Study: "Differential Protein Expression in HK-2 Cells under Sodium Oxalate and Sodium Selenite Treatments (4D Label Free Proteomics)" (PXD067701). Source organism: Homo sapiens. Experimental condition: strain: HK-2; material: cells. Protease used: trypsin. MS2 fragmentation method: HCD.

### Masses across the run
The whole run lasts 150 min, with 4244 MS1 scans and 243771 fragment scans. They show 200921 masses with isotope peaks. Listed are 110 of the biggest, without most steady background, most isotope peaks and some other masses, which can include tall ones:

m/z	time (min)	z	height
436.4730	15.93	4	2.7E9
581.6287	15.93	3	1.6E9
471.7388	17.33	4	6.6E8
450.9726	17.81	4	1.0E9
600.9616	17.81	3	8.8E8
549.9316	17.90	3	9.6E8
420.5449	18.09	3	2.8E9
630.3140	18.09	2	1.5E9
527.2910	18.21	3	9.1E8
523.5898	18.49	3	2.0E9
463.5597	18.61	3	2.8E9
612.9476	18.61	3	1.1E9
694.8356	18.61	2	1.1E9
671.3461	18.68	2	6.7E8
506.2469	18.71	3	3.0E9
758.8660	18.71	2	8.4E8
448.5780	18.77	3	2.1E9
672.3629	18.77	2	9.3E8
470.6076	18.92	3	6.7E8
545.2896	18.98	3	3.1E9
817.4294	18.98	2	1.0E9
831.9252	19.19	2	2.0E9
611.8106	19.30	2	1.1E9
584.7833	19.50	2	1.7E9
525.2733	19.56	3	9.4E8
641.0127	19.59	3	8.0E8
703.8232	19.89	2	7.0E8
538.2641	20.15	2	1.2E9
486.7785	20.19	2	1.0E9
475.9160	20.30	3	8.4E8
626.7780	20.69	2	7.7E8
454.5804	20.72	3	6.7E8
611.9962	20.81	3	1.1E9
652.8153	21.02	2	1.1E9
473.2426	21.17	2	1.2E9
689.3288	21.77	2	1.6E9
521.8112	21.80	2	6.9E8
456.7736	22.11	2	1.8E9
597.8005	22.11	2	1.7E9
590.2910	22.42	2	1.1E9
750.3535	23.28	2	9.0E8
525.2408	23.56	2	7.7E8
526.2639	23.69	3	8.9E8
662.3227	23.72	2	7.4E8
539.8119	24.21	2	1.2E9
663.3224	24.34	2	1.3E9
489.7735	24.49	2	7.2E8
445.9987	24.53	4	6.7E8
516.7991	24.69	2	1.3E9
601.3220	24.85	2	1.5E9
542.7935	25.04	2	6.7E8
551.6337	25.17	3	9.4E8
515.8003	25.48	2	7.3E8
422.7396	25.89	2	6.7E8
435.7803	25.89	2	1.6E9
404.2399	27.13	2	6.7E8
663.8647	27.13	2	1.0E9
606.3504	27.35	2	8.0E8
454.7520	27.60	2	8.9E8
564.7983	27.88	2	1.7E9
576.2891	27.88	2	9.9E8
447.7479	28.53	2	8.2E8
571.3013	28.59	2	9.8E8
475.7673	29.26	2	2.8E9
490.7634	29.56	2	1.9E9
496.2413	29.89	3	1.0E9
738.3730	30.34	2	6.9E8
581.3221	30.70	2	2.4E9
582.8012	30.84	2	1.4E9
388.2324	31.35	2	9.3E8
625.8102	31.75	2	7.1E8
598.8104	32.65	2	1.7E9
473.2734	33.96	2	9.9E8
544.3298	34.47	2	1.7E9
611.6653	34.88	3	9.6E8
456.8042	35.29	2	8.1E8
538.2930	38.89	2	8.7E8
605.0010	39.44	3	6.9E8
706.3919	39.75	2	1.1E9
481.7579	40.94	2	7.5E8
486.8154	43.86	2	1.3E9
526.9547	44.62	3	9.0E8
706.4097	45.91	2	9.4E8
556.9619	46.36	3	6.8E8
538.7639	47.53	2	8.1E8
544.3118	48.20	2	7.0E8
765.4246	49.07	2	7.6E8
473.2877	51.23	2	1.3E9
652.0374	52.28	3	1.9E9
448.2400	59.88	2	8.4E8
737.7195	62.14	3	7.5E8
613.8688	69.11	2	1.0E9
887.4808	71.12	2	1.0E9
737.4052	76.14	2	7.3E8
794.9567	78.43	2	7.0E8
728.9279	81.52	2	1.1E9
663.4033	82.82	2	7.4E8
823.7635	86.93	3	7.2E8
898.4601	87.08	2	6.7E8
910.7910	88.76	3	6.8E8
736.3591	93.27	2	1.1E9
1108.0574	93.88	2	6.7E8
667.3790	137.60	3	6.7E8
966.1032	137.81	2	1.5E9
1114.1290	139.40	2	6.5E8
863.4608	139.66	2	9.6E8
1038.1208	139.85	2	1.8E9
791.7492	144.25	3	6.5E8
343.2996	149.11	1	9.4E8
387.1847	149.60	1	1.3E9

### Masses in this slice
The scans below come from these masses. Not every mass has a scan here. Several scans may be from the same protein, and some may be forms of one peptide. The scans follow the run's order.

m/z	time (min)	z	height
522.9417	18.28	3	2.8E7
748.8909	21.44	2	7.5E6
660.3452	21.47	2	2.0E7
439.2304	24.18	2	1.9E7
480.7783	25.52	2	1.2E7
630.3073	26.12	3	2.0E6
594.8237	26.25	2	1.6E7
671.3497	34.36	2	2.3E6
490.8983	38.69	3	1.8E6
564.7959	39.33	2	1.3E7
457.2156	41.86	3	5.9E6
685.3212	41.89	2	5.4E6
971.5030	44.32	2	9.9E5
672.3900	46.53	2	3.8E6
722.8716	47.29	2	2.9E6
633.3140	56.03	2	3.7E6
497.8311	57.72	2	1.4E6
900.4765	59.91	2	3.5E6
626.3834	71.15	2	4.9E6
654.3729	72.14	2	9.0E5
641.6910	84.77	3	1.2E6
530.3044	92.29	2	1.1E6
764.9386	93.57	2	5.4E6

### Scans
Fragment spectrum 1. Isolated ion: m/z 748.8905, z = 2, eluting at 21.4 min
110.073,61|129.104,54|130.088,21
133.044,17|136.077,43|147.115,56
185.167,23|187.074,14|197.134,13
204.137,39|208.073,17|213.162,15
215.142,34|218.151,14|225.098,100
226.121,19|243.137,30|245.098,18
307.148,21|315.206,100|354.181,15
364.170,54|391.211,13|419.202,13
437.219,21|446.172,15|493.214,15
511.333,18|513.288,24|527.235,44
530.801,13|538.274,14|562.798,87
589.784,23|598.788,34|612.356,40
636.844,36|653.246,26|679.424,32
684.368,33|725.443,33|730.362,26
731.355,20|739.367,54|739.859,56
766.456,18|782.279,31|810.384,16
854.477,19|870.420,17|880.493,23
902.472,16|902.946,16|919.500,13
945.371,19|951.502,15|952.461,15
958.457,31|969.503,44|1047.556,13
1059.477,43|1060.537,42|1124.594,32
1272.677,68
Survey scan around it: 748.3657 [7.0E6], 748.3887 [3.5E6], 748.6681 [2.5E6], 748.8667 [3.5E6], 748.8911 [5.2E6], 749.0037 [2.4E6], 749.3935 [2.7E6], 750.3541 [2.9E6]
Possible sequences:
- SHPQQMALLDQTK, 0.65
Source protein: Talin-1 (TLN1, Q9Y490), if the peptide is right
Fragment ions:
H immonium: 110.073
y1-H2O: 129.104
y1-NH3: 130.088
y1: 147.115
b2: 225.098
y11++: 636.844
y8-NH3: 902.472
y8: 919.500
y9: 1047.556
y11: 1272.677

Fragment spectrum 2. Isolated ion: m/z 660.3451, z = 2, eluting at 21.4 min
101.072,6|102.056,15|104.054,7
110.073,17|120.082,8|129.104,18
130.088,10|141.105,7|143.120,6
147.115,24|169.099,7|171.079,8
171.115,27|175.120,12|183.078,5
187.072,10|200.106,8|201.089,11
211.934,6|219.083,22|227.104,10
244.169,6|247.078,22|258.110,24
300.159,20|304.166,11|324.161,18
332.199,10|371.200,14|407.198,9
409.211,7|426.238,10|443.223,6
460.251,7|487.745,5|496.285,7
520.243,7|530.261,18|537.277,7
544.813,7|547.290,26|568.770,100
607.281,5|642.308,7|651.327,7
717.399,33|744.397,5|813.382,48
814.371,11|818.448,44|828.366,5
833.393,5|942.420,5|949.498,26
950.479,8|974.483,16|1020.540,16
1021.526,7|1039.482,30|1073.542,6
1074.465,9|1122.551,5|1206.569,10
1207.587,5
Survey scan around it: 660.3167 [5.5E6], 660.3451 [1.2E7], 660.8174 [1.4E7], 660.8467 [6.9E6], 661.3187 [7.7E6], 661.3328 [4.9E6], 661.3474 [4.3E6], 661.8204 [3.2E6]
Possible sequences:
- LGEAMTGISQNAK, 0.99
Source protein: Talin-1 (TLN1, Q9Y490)
Fragment ions:
Q immonium: 101.072
E immonium: 102.056
M immonium: 104.054
y1-H2O: 129.104
y1-NH3: 130.088
a2: 143.120
y1: 147.115
b2: 171.115
int(GEA): 258.110
b3: 300.159
y3: 332.199
b4: 371.200
y4: 460.251
y5-NH3: 530.261
y5: 547.290
y7: 717.399
y8: 818.448
y9: 949.498

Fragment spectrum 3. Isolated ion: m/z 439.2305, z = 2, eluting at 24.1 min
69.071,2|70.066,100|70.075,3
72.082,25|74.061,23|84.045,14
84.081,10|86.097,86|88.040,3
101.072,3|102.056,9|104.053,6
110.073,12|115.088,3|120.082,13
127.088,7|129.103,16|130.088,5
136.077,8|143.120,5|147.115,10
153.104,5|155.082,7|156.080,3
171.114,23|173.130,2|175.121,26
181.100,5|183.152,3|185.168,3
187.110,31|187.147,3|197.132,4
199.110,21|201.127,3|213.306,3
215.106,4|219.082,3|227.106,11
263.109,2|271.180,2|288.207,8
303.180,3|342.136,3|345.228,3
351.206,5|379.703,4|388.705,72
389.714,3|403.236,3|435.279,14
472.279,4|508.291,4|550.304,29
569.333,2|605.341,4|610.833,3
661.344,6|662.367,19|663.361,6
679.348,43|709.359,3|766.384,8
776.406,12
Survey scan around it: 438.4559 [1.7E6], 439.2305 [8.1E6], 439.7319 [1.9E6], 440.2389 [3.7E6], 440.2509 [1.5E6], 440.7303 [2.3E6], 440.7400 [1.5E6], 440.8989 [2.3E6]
Possible sequences:
- TPEDFIR, 0.99
Source protein: Talin-1 (TLN1, Q9Y490)
Fragment ions:
P immonium: 70.066
a1: 74.061
E-H2O immonium: 84.045
L/I immonium: 86.097
D immonium: 88.040
E immonium: 102.056
F immonium: 120.082
a2: 171.114
y1: 175.121
b2-H2O: 181.100
b2: 199.110
int(PE): 227.106
y2-NH3: 271.180
y2: 288.207
int(PED): 342.136
y6-H2O++: 379.703
y6++: 388.705
y3: 435.279
y4: 550.304
y5-H2O: 661.344
y5: 679.348
y6: 776.406

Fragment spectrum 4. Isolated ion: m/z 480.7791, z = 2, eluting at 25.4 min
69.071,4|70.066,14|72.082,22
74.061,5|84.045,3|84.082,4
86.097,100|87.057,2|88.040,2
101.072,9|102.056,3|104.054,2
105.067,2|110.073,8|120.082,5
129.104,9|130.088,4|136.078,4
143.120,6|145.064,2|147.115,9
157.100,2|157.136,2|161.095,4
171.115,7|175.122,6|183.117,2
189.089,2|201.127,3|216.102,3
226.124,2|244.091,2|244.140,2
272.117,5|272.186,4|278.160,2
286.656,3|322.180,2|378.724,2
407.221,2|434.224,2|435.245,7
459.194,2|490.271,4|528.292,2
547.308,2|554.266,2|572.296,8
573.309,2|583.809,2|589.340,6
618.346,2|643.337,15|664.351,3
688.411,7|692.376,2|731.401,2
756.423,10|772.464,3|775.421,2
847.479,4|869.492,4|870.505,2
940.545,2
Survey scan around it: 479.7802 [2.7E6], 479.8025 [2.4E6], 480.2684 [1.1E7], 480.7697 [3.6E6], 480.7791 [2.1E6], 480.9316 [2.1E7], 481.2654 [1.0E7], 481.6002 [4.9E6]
Possible sequences: no reliable match

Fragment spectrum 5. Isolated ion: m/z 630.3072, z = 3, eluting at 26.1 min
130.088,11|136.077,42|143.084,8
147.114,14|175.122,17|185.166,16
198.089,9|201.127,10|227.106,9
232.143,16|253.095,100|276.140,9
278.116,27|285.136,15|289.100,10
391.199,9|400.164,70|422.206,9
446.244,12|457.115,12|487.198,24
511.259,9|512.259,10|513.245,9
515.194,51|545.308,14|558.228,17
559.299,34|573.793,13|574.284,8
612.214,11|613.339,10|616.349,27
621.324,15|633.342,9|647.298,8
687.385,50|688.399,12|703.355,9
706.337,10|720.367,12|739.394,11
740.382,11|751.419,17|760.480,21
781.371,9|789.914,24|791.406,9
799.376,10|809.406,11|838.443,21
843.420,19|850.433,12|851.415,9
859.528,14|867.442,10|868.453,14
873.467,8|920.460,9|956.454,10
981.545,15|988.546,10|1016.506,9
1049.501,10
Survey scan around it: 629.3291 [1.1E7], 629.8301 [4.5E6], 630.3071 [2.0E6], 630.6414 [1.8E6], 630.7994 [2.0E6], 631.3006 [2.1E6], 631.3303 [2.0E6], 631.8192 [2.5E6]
Possible sequences:
- AGFQC(+57.02)QIQFGPHNEQK, 0.30
Source protein: Talin-1 (TLN1, Q9Y490), if the peptide is right
Fragment ions:
y1-NH3: 130.088
y1: 147.114
b3: 276.140
y7: 809.406
y8: 956.454

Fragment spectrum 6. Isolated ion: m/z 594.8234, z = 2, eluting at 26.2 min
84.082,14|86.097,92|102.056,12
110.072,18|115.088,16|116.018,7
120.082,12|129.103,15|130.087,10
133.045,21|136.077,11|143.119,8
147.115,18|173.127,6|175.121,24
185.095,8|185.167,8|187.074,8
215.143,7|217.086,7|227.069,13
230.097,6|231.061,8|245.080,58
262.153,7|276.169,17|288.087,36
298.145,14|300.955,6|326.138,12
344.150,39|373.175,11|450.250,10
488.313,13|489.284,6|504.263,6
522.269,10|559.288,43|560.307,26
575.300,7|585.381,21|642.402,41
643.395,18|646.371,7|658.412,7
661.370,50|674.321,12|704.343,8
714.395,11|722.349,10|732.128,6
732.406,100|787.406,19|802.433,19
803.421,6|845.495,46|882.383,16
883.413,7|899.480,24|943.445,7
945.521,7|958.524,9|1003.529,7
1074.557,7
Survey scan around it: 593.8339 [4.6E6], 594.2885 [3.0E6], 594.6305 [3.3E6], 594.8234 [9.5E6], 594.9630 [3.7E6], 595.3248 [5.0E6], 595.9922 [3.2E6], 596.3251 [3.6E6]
Possible sequences:
- EDVIATANLSR, 0.99
Source protein: Talin-1 (TLN1, Q9Y490) (or a close relative)
Fragment ions:
L/I immonium: 86.097
a1: 102.056
y1: 175.121
a2: 217.086
b2-H2O: 227.069
b2: 245.080
y2: 262.153
b3-H2O: 326.138
b3: 344.150
y4: 489.284
y6: 661.370
y7-H2O: 714.395
y7: 732.406
y8: 845.495

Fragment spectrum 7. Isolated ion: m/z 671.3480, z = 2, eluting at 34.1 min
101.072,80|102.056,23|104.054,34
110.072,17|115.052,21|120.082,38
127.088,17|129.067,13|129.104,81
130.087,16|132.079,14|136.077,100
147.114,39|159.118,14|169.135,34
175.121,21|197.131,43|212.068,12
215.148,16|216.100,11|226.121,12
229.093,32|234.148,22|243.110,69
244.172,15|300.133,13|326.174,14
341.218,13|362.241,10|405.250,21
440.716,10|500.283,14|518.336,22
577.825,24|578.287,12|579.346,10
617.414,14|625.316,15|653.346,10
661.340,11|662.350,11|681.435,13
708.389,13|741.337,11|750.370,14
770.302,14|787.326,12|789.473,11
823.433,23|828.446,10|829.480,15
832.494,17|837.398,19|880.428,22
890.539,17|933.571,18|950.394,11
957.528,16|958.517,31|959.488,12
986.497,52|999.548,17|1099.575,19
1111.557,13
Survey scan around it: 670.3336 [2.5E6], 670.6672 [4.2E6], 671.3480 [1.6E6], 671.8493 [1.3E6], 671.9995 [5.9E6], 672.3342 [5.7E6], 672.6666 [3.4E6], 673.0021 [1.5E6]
Possible sequences:
- GGQIYDEGYLVK, 0.99
Source protein: Alanine--tRNA ligase, cytoplasmic (AARS1, P49588)
Fragment ions:
Q immonium: 101.072
E immonium: 102.056
b2: 115.052
y1-H2O: 129.104
y1-NH3: 130.087
Y immonium: 136.077
y1: 147.114
b3: 243.110
y5: 579.346
prec-H2O++: 662.350
y6: 708.389
y7: 823.433
y8: 986.497
y9: 1099.575

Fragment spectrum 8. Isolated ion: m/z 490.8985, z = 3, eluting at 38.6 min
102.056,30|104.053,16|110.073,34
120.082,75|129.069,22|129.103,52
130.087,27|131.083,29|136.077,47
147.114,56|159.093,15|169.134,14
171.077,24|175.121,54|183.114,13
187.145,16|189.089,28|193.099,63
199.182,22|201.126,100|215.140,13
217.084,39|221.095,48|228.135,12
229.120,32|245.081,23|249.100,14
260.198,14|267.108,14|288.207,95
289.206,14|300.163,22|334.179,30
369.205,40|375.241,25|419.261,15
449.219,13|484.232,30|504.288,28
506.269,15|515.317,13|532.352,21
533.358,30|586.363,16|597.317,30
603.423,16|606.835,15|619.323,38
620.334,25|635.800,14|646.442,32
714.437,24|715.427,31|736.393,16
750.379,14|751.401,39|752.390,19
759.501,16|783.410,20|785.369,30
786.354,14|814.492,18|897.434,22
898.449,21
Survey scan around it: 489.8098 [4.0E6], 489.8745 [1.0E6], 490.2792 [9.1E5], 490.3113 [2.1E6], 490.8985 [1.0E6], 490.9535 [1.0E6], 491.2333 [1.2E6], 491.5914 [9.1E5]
Possible sequences:
- TDDELNWLDHGR, 0.99
Source protein: Talin-1 (TLN1, Q9Y490)
Fragment ions:
E immonium: 102.056
H immonium: 110.073
W immonium: 159.093
y1: 175.121
a2: 189.089
b2: 217.084
y3: 369.205
y7++: 449.219
y4: 484.232
y5: 597.317
y6: 783.410
y7: 897.434

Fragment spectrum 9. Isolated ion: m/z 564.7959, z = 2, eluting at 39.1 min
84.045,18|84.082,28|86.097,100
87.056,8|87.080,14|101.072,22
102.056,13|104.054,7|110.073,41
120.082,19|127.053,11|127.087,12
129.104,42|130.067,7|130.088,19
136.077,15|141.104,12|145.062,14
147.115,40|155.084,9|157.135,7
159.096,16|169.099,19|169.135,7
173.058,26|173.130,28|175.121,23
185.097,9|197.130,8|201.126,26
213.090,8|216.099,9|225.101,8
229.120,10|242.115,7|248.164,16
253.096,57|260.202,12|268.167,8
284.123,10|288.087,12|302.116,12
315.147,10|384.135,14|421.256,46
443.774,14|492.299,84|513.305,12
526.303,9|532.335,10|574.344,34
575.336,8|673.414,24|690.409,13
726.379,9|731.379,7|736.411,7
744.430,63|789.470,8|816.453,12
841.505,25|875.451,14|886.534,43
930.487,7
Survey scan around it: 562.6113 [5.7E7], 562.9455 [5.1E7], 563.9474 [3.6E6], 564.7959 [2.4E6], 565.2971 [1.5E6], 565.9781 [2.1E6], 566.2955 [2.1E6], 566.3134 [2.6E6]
Possible sequences:
- GDDPAVWQLK, 0.99
Source protein: Talin-1 (TLN1, Q9Y490)
Fragment ions:
Q-NH3 immonium: 84.045
K-NH3 immonium: 84.082
L/I immonium: 86.097
Q immonium: 101.072
y1-H2O: 129.104
y1-NH3: 130.088
a2: 145.062
y1: 147.115
W immonium: 159.096
b2: 173.058
y2: 260.202
int(PAV): 268.167
b3: 288.087
y7++: 421.256
y4: 574.344
y5: 673.414
y7: 841.505

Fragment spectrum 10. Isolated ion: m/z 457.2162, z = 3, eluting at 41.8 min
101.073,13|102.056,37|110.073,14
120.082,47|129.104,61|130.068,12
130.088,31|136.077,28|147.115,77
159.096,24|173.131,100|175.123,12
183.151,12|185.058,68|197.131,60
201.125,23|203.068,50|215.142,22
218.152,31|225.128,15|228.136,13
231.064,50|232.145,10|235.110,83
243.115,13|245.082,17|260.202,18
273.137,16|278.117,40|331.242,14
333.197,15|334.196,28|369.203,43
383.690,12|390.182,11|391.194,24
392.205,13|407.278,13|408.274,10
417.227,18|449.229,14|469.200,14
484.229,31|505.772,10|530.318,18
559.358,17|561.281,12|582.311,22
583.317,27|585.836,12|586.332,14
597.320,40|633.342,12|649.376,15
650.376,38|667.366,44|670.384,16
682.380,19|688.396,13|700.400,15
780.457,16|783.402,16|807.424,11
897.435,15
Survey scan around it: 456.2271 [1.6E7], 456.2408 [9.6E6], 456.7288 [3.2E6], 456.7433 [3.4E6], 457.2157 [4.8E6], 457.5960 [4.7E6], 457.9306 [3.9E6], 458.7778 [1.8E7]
Compared with scan 8, the neutral mass is about 101.05 Da lighter. Recurring here: scan 8's y1, y3, y4, y5, y6, y7 and y7++.
Possible sequences:
- DDELNWLDHGR, 0.99
Source protein: Talin-1 (TLN1, Q9Y490)
Fragment ions:
E immonium: 102.056
H immonium: 110.073
W immonium: 159.096
y1: 175.123
a2: 203.068
b2: 231.064
y2: 232.145
y3: 369.203
y6-NH3++: 383.690
y6++: 392.205
y7++: 449.229
y4: 484.229
y8++: 505.772
y9-H2O++: 561.281
y5: 597.320
y6: 783.402
y7: 897.435

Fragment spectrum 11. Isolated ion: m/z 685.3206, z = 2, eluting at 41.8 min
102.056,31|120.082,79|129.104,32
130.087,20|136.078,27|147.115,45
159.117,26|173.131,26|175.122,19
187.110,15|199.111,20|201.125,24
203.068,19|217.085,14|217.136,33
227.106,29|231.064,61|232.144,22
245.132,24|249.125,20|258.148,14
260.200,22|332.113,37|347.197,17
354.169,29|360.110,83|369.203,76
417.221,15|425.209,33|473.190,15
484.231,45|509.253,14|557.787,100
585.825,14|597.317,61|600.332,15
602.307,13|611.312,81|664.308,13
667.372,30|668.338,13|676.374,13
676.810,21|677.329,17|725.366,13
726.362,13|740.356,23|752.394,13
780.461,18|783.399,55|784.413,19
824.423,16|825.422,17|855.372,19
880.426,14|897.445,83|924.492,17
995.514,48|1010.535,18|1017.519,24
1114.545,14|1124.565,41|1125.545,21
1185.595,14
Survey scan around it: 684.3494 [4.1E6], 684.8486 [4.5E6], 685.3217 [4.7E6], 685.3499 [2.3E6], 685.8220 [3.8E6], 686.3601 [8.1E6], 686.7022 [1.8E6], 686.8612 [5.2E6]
Same neutral mass as scan 10, at another charge and at about the same time. Shared peaks include that scan's b2, y1, y2, y3, y4, y5, y6 and y7.
Possible sequences:
- DDELNWLDHGR, 0.99
Source protein: Talin-1 (TLN1, Q9Y490)
Fragment ions:
E immonium: 102.056
y1: 175.122
a2: 203.068
b2: 231.064
y2: 232.144
a3: 332.113
b3: 360.110
y3: 369.203
b4: 473.190
y4: 484.231
y5: 597.317
prec-NH3++: 676.810
y6: 783.399
y7-NH3: 880.426
y7: 897.445
y8: 1010.535

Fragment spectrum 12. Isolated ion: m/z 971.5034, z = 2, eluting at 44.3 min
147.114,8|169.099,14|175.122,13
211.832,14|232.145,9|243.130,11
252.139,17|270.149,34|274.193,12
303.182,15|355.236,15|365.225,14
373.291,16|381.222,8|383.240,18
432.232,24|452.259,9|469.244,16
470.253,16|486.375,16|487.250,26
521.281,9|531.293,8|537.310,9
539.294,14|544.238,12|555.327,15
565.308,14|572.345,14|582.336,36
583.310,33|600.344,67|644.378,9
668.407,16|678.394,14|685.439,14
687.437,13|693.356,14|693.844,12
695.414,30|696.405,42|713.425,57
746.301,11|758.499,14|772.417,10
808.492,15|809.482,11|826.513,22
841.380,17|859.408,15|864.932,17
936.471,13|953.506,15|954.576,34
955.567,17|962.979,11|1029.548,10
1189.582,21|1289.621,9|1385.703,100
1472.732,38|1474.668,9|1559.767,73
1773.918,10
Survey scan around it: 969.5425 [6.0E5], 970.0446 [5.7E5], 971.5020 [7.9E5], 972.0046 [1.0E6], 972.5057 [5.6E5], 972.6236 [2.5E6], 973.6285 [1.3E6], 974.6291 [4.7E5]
Possible sequences:
- APTISSPVC(+57.02)QEQLVEAGR, 0.99
Source protein: Talin-1 (TLN1, Q9Y490)
Fragment ions:
b2: 169.099
y1: 175.122
y2: 232.145
b3-H2O: 252.139
b3: 270.149
y3: 303.182
a4: 355.236
b4-H2O: 365.225
b4: 383.240
y4: 432.232
b5-H2O: 452.259
y5: 531.293
b6-H2O: 539.294
y6: 644.378
y12++: 693.356
prec-NH3++: 962.979
y9: 1029.548
y10: 1189.582
y12: 1385.703
y13: 1472.732
y14: 1559.767
y16: 1773.918

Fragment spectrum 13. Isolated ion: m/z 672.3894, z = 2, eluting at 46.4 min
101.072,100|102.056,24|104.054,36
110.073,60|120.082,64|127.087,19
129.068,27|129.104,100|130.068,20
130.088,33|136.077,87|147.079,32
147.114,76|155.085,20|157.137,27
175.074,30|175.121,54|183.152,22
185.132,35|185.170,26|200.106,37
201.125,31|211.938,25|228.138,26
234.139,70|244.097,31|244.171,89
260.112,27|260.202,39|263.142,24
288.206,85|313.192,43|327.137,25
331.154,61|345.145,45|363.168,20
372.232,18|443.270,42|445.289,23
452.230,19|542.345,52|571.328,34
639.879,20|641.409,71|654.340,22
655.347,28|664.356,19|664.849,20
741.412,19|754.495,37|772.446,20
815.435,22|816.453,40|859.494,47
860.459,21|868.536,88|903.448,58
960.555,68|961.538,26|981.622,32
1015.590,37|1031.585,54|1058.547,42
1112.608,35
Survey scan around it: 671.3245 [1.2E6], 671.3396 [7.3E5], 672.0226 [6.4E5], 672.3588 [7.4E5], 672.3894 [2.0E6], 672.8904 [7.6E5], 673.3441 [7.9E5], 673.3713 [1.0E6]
Possible sequences:
- LAQATSDLVNAIK, 0.99
Source protein: Talin-1 (TLN1, Q9Y490)
Fragment ions:
Q immonium: 101.072
y1-H2O: 129.104
y1-NH3: 130.088
y1: 147.114
a2: 157.137
b2: 185.132
y2: 260.202
b3: 313.192
y4: 445.289
y11-H2O++: 571.328
y7: 772.446
y8: 859.494
y9: 960.555
y10: 1031.585

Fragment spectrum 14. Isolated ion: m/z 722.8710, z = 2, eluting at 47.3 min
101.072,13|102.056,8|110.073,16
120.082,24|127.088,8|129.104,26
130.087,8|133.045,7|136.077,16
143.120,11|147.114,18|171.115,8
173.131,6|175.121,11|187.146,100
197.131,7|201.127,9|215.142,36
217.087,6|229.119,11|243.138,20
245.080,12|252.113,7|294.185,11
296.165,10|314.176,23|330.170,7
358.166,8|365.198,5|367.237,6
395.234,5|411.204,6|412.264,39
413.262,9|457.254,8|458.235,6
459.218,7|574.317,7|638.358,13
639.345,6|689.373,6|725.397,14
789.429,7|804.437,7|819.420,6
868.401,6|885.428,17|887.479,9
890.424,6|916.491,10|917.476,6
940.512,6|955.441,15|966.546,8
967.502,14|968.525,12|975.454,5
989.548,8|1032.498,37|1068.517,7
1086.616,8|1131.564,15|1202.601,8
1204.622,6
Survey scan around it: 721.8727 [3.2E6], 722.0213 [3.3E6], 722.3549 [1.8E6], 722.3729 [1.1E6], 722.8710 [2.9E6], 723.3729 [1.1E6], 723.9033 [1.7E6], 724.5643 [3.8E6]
Possible sequences:
- ELAVFC(+57.02)SPEPPAK, 0.99
Source protein: Talin-1 (TLN1, Q9Y490)
Fragment ions:
a1: 102.056
F immonium: 120.082
y1-H2O: 129.104
y1-NH3: 130.087
C(cam) immonium: 133.045
y1: 147.114
y2-NH3: 201.127
a2: 215.142
b2: 243.138
b3-H2O: 296.165
b3: 314.176
b4-H2O: 395.234
y4: 412.264
y6: 638.358
y7: 725.397
y8-NH3: 868.401
y8: 885.428
y9: 1032.498
y10: 1131.564
y11: 1202.601

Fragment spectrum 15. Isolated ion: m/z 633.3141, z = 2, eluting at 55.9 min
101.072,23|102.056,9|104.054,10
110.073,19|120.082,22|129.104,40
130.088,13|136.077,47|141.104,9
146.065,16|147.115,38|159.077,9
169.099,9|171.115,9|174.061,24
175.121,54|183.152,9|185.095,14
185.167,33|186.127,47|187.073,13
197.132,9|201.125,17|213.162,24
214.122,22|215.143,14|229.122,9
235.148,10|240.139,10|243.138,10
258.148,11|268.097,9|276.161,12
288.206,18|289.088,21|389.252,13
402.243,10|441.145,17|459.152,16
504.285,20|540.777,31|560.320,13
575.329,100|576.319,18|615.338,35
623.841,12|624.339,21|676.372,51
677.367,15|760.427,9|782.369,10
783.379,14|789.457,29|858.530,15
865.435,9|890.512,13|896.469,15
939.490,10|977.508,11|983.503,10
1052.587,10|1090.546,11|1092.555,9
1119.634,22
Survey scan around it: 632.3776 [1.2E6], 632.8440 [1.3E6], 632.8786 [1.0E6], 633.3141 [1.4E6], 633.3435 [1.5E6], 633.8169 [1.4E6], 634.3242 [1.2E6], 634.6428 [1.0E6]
Possible sequences:
- (+42.01)-MDSTLTASEIR, 0.99
Source protein: Alanine--tRNA ligase, cytoplasmic (AARS1, P49588)
Fragment ions:
E immonium: 102.056
M immonium: 104.054
a1: 146.065
b1: 174.061
y1: 175.121
y2: 288.206
b2: 289.088
y4: 504.285
y5: 575.329
y6: 676.372
y7: 789.457
y8: 890.512
y10: 1092.555

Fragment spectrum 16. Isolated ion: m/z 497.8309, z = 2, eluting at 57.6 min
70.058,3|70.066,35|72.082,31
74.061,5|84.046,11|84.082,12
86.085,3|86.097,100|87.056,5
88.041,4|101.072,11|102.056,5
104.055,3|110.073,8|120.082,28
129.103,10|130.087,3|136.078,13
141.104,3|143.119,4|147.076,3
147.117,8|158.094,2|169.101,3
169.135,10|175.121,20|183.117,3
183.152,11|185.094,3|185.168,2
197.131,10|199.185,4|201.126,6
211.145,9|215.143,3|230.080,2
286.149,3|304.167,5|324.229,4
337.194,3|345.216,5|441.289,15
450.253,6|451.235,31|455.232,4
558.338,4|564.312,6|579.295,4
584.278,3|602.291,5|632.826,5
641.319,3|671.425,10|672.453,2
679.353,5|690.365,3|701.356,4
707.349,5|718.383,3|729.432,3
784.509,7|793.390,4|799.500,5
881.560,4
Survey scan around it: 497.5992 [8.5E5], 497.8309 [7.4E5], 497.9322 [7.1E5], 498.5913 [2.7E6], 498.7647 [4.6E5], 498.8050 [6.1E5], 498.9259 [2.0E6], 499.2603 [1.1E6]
Possible sequences:
- IPLLVQGVR, 0.98
Source protein: Talin-1 (TLN1, Q9Y490)
Fragment ions:
P immonium: 70.066
V immonium: 72.082
Q-NH3 immonium: 84.046
L/I immonium: 86.097
Q immonium: 101.072
y1-NH3: 158.094
y1: 175.121
a2: 183.152
b2: 211.145
b3: 324.229
y8++: 441.289
y5: 558.338
y6: 671.425
y7: 784.509
y8: 881.560

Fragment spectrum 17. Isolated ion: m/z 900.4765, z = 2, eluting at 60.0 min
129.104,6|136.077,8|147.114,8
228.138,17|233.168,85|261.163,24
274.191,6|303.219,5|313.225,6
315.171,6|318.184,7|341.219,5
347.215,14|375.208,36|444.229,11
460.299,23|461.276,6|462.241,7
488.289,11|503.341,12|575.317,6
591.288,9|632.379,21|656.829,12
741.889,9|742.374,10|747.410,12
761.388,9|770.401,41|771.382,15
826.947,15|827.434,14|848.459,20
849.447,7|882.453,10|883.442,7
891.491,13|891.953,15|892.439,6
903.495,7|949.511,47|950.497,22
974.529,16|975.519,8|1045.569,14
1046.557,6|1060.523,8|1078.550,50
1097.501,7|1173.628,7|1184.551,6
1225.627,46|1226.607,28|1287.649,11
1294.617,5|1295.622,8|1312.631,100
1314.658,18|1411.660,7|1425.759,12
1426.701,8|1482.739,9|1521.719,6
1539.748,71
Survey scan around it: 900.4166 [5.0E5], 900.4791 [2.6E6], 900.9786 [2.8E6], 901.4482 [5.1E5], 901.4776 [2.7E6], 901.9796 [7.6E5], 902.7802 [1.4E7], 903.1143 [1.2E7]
Possible sequences:
- EAAAGLNQAATELVQASR, 0.70
Source protein: Talin-1 (TLN1, Q9Y490), if the peptide is right
Fragment ions:
y17-H2O++: 826.947
y17-NH3++: 827.434
prec-NH3++: 891.953
y8: 903.495
y9: 974.529
y10: 1045.569
y11: 1173.628

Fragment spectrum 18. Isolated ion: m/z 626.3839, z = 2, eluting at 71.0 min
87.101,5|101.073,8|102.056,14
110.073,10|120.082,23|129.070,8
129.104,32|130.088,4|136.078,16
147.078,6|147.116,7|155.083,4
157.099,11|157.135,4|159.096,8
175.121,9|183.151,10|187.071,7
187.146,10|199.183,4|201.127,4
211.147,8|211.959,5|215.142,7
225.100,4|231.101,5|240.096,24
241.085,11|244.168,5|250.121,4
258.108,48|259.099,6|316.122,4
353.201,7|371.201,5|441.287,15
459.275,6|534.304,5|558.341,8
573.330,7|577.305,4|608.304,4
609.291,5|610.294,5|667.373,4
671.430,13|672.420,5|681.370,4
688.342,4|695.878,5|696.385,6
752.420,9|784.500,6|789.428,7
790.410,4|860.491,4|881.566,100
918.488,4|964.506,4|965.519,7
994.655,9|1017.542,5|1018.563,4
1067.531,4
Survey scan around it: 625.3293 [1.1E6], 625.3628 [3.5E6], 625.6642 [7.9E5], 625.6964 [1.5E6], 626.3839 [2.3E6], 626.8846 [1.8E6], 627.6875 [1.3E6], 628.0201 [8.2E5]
Relative to scan 16, the neutral mass is about 257.11 Da heavier. Shared peaks include that scan's y1, y5, y6, y7, y8 and y8++.
Possible sequences:
- EQIPLLVQGVR, 0.99
Source protein: Talin-1 (TLN1, Q9Y490)
Fragment ions:
Q immonium: 101.073
a1: 102.056
int(GV-CO): 129.104
int(GV): 157.099
y1: 175.121
int(IP-CO): 183.151
int(IP): 211.147
b2-H2O: 240.096
b2-NH3: 241.085
b2: 258.108
b3: 371.201
y8++: 441.287
y4: 459.275
y5: 558.341
y6: 671.430
y7: 784.500
y8: 881.566
y9: 994.655

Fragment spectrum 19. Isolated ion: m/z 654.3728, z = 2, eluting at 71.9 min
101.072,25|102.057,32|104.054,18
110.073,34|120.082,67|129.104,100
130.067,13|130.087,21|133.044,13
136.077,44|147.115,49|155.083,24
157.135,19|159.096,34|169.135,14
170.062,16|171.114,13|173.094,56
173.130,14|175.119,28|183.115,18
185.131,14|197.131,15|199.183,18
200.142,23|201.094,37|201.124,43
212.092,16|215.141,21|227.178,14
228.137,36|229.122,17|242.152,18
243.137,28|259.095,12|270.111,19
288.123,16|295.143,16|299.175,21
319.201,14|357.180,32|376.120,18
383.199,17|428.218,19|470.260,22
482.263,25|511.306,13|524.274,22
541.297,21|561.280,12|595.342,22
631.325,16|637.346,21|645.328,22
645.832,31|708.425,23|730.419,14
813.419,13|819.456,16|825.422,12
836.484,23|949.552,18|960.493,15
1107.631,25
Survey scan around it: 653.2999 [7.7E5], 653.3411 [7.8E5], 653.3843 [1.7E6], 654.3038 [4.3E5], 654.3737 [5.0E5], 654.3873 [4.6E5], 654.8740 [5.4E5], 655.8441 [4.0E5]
Possible sequences:
- AESALQLLYTAK, 0.99
Source protein: Talin-1 (TLN1, Q9Y490)
Fragment ions:
Q immonium: 101.072
E immonium: 102.057
y1-H2O: 129.104
y1-NH3: 130.087
Y immonium: 136.077
y1: 147.115
a2: 173.094
y2-NH3: 201.124
b3-H2O: 270.111
b3: 288.123
y3: 319.201
y4: 482.263
y5: 595.342
y6: 708.425
y7-NH3: 819.456
y7: 836.484
y10: 1107.631

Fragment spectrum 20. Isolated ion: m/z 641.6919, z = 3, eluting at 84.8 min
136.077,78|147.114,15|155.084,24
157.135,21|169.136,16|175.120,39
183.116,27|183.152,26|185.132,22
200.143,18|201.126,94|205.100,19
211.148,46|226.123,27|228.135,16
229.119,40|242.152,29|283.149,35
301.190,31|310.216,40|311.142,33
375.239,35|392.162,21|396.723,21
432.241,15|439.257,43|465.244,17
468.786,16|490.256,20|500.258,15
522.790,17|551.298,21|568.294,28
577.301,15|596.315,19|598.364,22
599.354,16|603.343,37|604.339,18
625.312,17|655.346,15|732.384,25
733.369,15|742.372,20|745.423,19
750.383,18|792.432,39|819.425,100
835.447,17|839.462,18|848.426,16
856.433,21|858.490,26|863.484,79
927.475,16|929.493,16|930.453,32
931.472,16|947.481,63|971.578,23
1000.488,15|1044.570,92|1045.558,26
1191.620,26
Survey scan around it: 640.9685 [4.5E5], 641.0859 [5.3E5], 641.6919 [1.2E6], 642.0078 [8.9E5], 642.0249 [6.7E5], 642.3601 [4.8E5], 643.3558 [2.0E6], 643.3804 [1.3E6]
Possible sequences:
- LAQHTLQALQSELDSLR, 0.99
Source protein: Protein CASP (CUX1, Q13948)
Fragment ions:
a2: 157.135
y1: 175.120
b2: 185.132
y3: 375.239
b7++: 396.723
b8++: 432.241
y8-H2O++: 465.244
y4: 490.256
b5: 551.298
y5: 603.343
y6: 732.384
b7: 792.432
y7: 819.425
b8: 863.484
y8-NH3: 930.453
y8: 947.481

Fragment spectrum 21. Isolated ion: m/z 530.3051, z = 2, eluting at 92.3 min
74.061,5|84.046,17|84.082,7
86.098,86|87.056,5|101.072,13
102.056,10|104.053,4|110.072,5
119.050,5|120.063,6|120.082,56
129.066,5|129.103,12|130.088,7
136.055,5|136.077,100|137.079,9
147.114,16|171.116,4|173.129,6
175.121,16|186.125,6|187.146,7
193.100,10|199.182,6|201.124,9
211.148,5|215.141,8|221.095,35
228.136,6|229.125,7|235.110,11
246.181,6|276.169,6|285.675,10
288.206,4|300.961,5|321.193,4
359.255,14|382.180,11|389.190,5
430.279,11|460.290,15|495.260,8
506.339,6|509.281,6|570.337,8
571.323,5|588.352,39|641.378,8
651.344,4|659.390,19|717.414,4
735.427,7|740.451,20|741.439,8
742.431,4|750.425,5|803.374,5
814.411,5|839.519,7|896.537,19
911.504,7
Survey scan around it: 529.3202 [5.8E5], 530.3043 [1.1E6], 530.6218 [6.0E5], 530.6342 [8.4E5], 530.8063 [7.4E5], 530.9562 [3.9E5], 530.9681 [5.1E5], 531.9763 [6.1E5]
Possible sequences:
- YGVSFFLVK, 0.98
Source protein: Talin-1 (TLN1, Q9Y490) (or a close relative)
Fragment ions:
K-NH3 immonium: 84.082
L/I immonium: 86.098
F immonium: 120.082
y1-H2O: 129.103
y1-NH3: 130.088
Y immonium: 136.077
Y immonium iso1: 137.079
y1: 147.114
a2: 193.100
b2: 221.095
int(SF): 235.110
y2: 246.181
int(SFF): 382.180
b4-H2O: 389.190
y4: 506.339
y6: 740.451
b7: 814.411
y7: 839.519
y8: 896.537

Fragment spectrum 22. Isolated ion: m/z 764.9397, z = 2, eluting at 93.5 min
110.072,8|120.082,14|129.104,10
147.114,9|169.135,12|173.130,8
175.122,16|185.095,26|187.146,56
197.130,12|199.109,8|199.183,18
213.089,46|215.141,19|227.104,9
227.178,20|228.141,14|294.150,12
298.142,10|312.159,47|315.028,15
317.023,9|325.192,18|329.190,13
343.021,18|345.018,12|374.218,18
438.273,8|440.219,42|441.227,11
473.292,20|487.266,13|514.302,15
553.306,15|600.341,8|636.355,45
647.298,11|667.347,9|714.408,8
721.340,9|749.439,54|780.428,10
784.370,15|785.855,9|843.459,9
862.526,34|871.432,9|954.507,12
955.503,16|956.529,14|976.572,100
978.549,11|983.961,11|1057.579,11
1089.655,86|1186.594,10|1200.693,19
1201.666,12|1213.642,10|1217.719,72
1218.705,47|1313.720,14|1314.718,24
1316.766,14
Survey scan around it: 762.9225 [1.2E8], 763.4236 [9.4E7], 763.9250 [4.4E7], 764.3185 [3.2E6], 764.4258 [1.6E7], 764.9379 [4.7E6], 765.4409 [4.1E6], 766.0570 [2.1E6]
Possible sequences:
- DPVQLNLLYVQAR, 0.99
Source protein: Talin-1 (TLN1, Q9Y490) (or a close relative)
Fragment ions:
int(PV-CO): 169.135
y1: 175.122
a2: 185.095
int(PV): 197.130
int(LL-CO): 199.183
b2: 213.089
int(LL): 227.178
b3-H2O: 294.150
b3: 312.159
int(PVQ): 325.192
y3: 374.218
b4: 440.219
y4: 473.292
b5: 553.306
y5: 636.355
b6: 667.347
y6: 749.439
b7: 780.428
y7: 862.526
y8: 976.572
y9: 1089.655
y10-NH3: 1200.693
y10: 1217.719
y11: 1316.766

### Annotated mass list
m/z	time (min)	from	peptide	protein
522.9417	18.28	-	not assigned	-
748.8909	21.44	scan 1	SHPQQMALLDQTK (uncertain)	TLN1, if the peptide is right
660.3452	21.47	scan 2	LGEAMTGISQNAK	TLN1
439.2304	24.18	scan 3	TPEDFIR	TLN1
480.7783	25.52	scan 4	not assigned	-
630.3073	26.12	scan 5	AGFQC(+57.02)QIQFGPHNEQK (only a guess)	TLN1, if the peptide is right
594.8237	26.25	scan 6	EDVIATANLSR	TLN1 (or a close relative)
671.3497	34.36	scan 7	GGQIYDEGYLVK	AARS1
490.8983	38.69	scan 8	TDDELNWLDHGR	TLN1
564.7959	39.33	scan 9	GDDPAVWQLK	TLN1
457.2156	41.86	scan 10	DDELNWLDHGR	TLN1
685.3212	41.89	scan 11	DDELNWLDHGR	TLN1
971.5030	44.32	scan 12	APTISSPVC(+57.02)QEQLVEAGR	TLN1
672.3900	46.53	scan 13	LAQATSDLVNAIK	TLN1
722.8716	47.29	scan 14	ELAVFC(+57.02)SPEPPAK	TLN1
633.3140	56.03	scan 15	(+42.01)-MDSTLTASEIR	AARS1
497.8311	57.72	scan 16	IPLLVQGVR	TLN1
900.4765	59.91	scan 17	EAAAGLNQAATELVQASR (uncertain)	TLN1, if the peptide is right
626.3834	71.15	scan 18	EQIPLLVQGVR	TLN1
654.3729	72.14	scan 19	AESALQLLYTAK	TLN1
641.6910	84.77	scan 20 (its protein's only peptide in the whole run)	LAQHTLQALQSELDSLR	CUX1 (rests on one peptide)
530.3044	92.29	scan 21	YGVSFFLVK	TLN1 (or a close relative)
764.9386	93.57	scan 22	DPVQLNLLYVQAR	TLN1 (or a close relative)

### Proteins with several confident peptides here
- Scans 2, 3, 6, 8, 9, 10, 11, 12, 13, 14, 16, 18, 19, 21 and 22: 14 peptides of Talin-1 (TLN1, Q9Y490). These scans cover residues 167-178, 208-220, 308-316, 724-741, 829-841, 961-971, 1403-1415, 1769-1780, 2106-2115, 2156-2168, 2171-2177 and 2199-2209 of its 2541 residues. 3 of the peptides could also come from a close relative. Scans 1, 5 and 17 may belong here too.
- Scans 7 and 15: 2 peptides of Alanine--tRNA ligase, cytoplasmic (AARS1, P49588). These scans cover residues 1-11 and 539-550 of its 968 residues.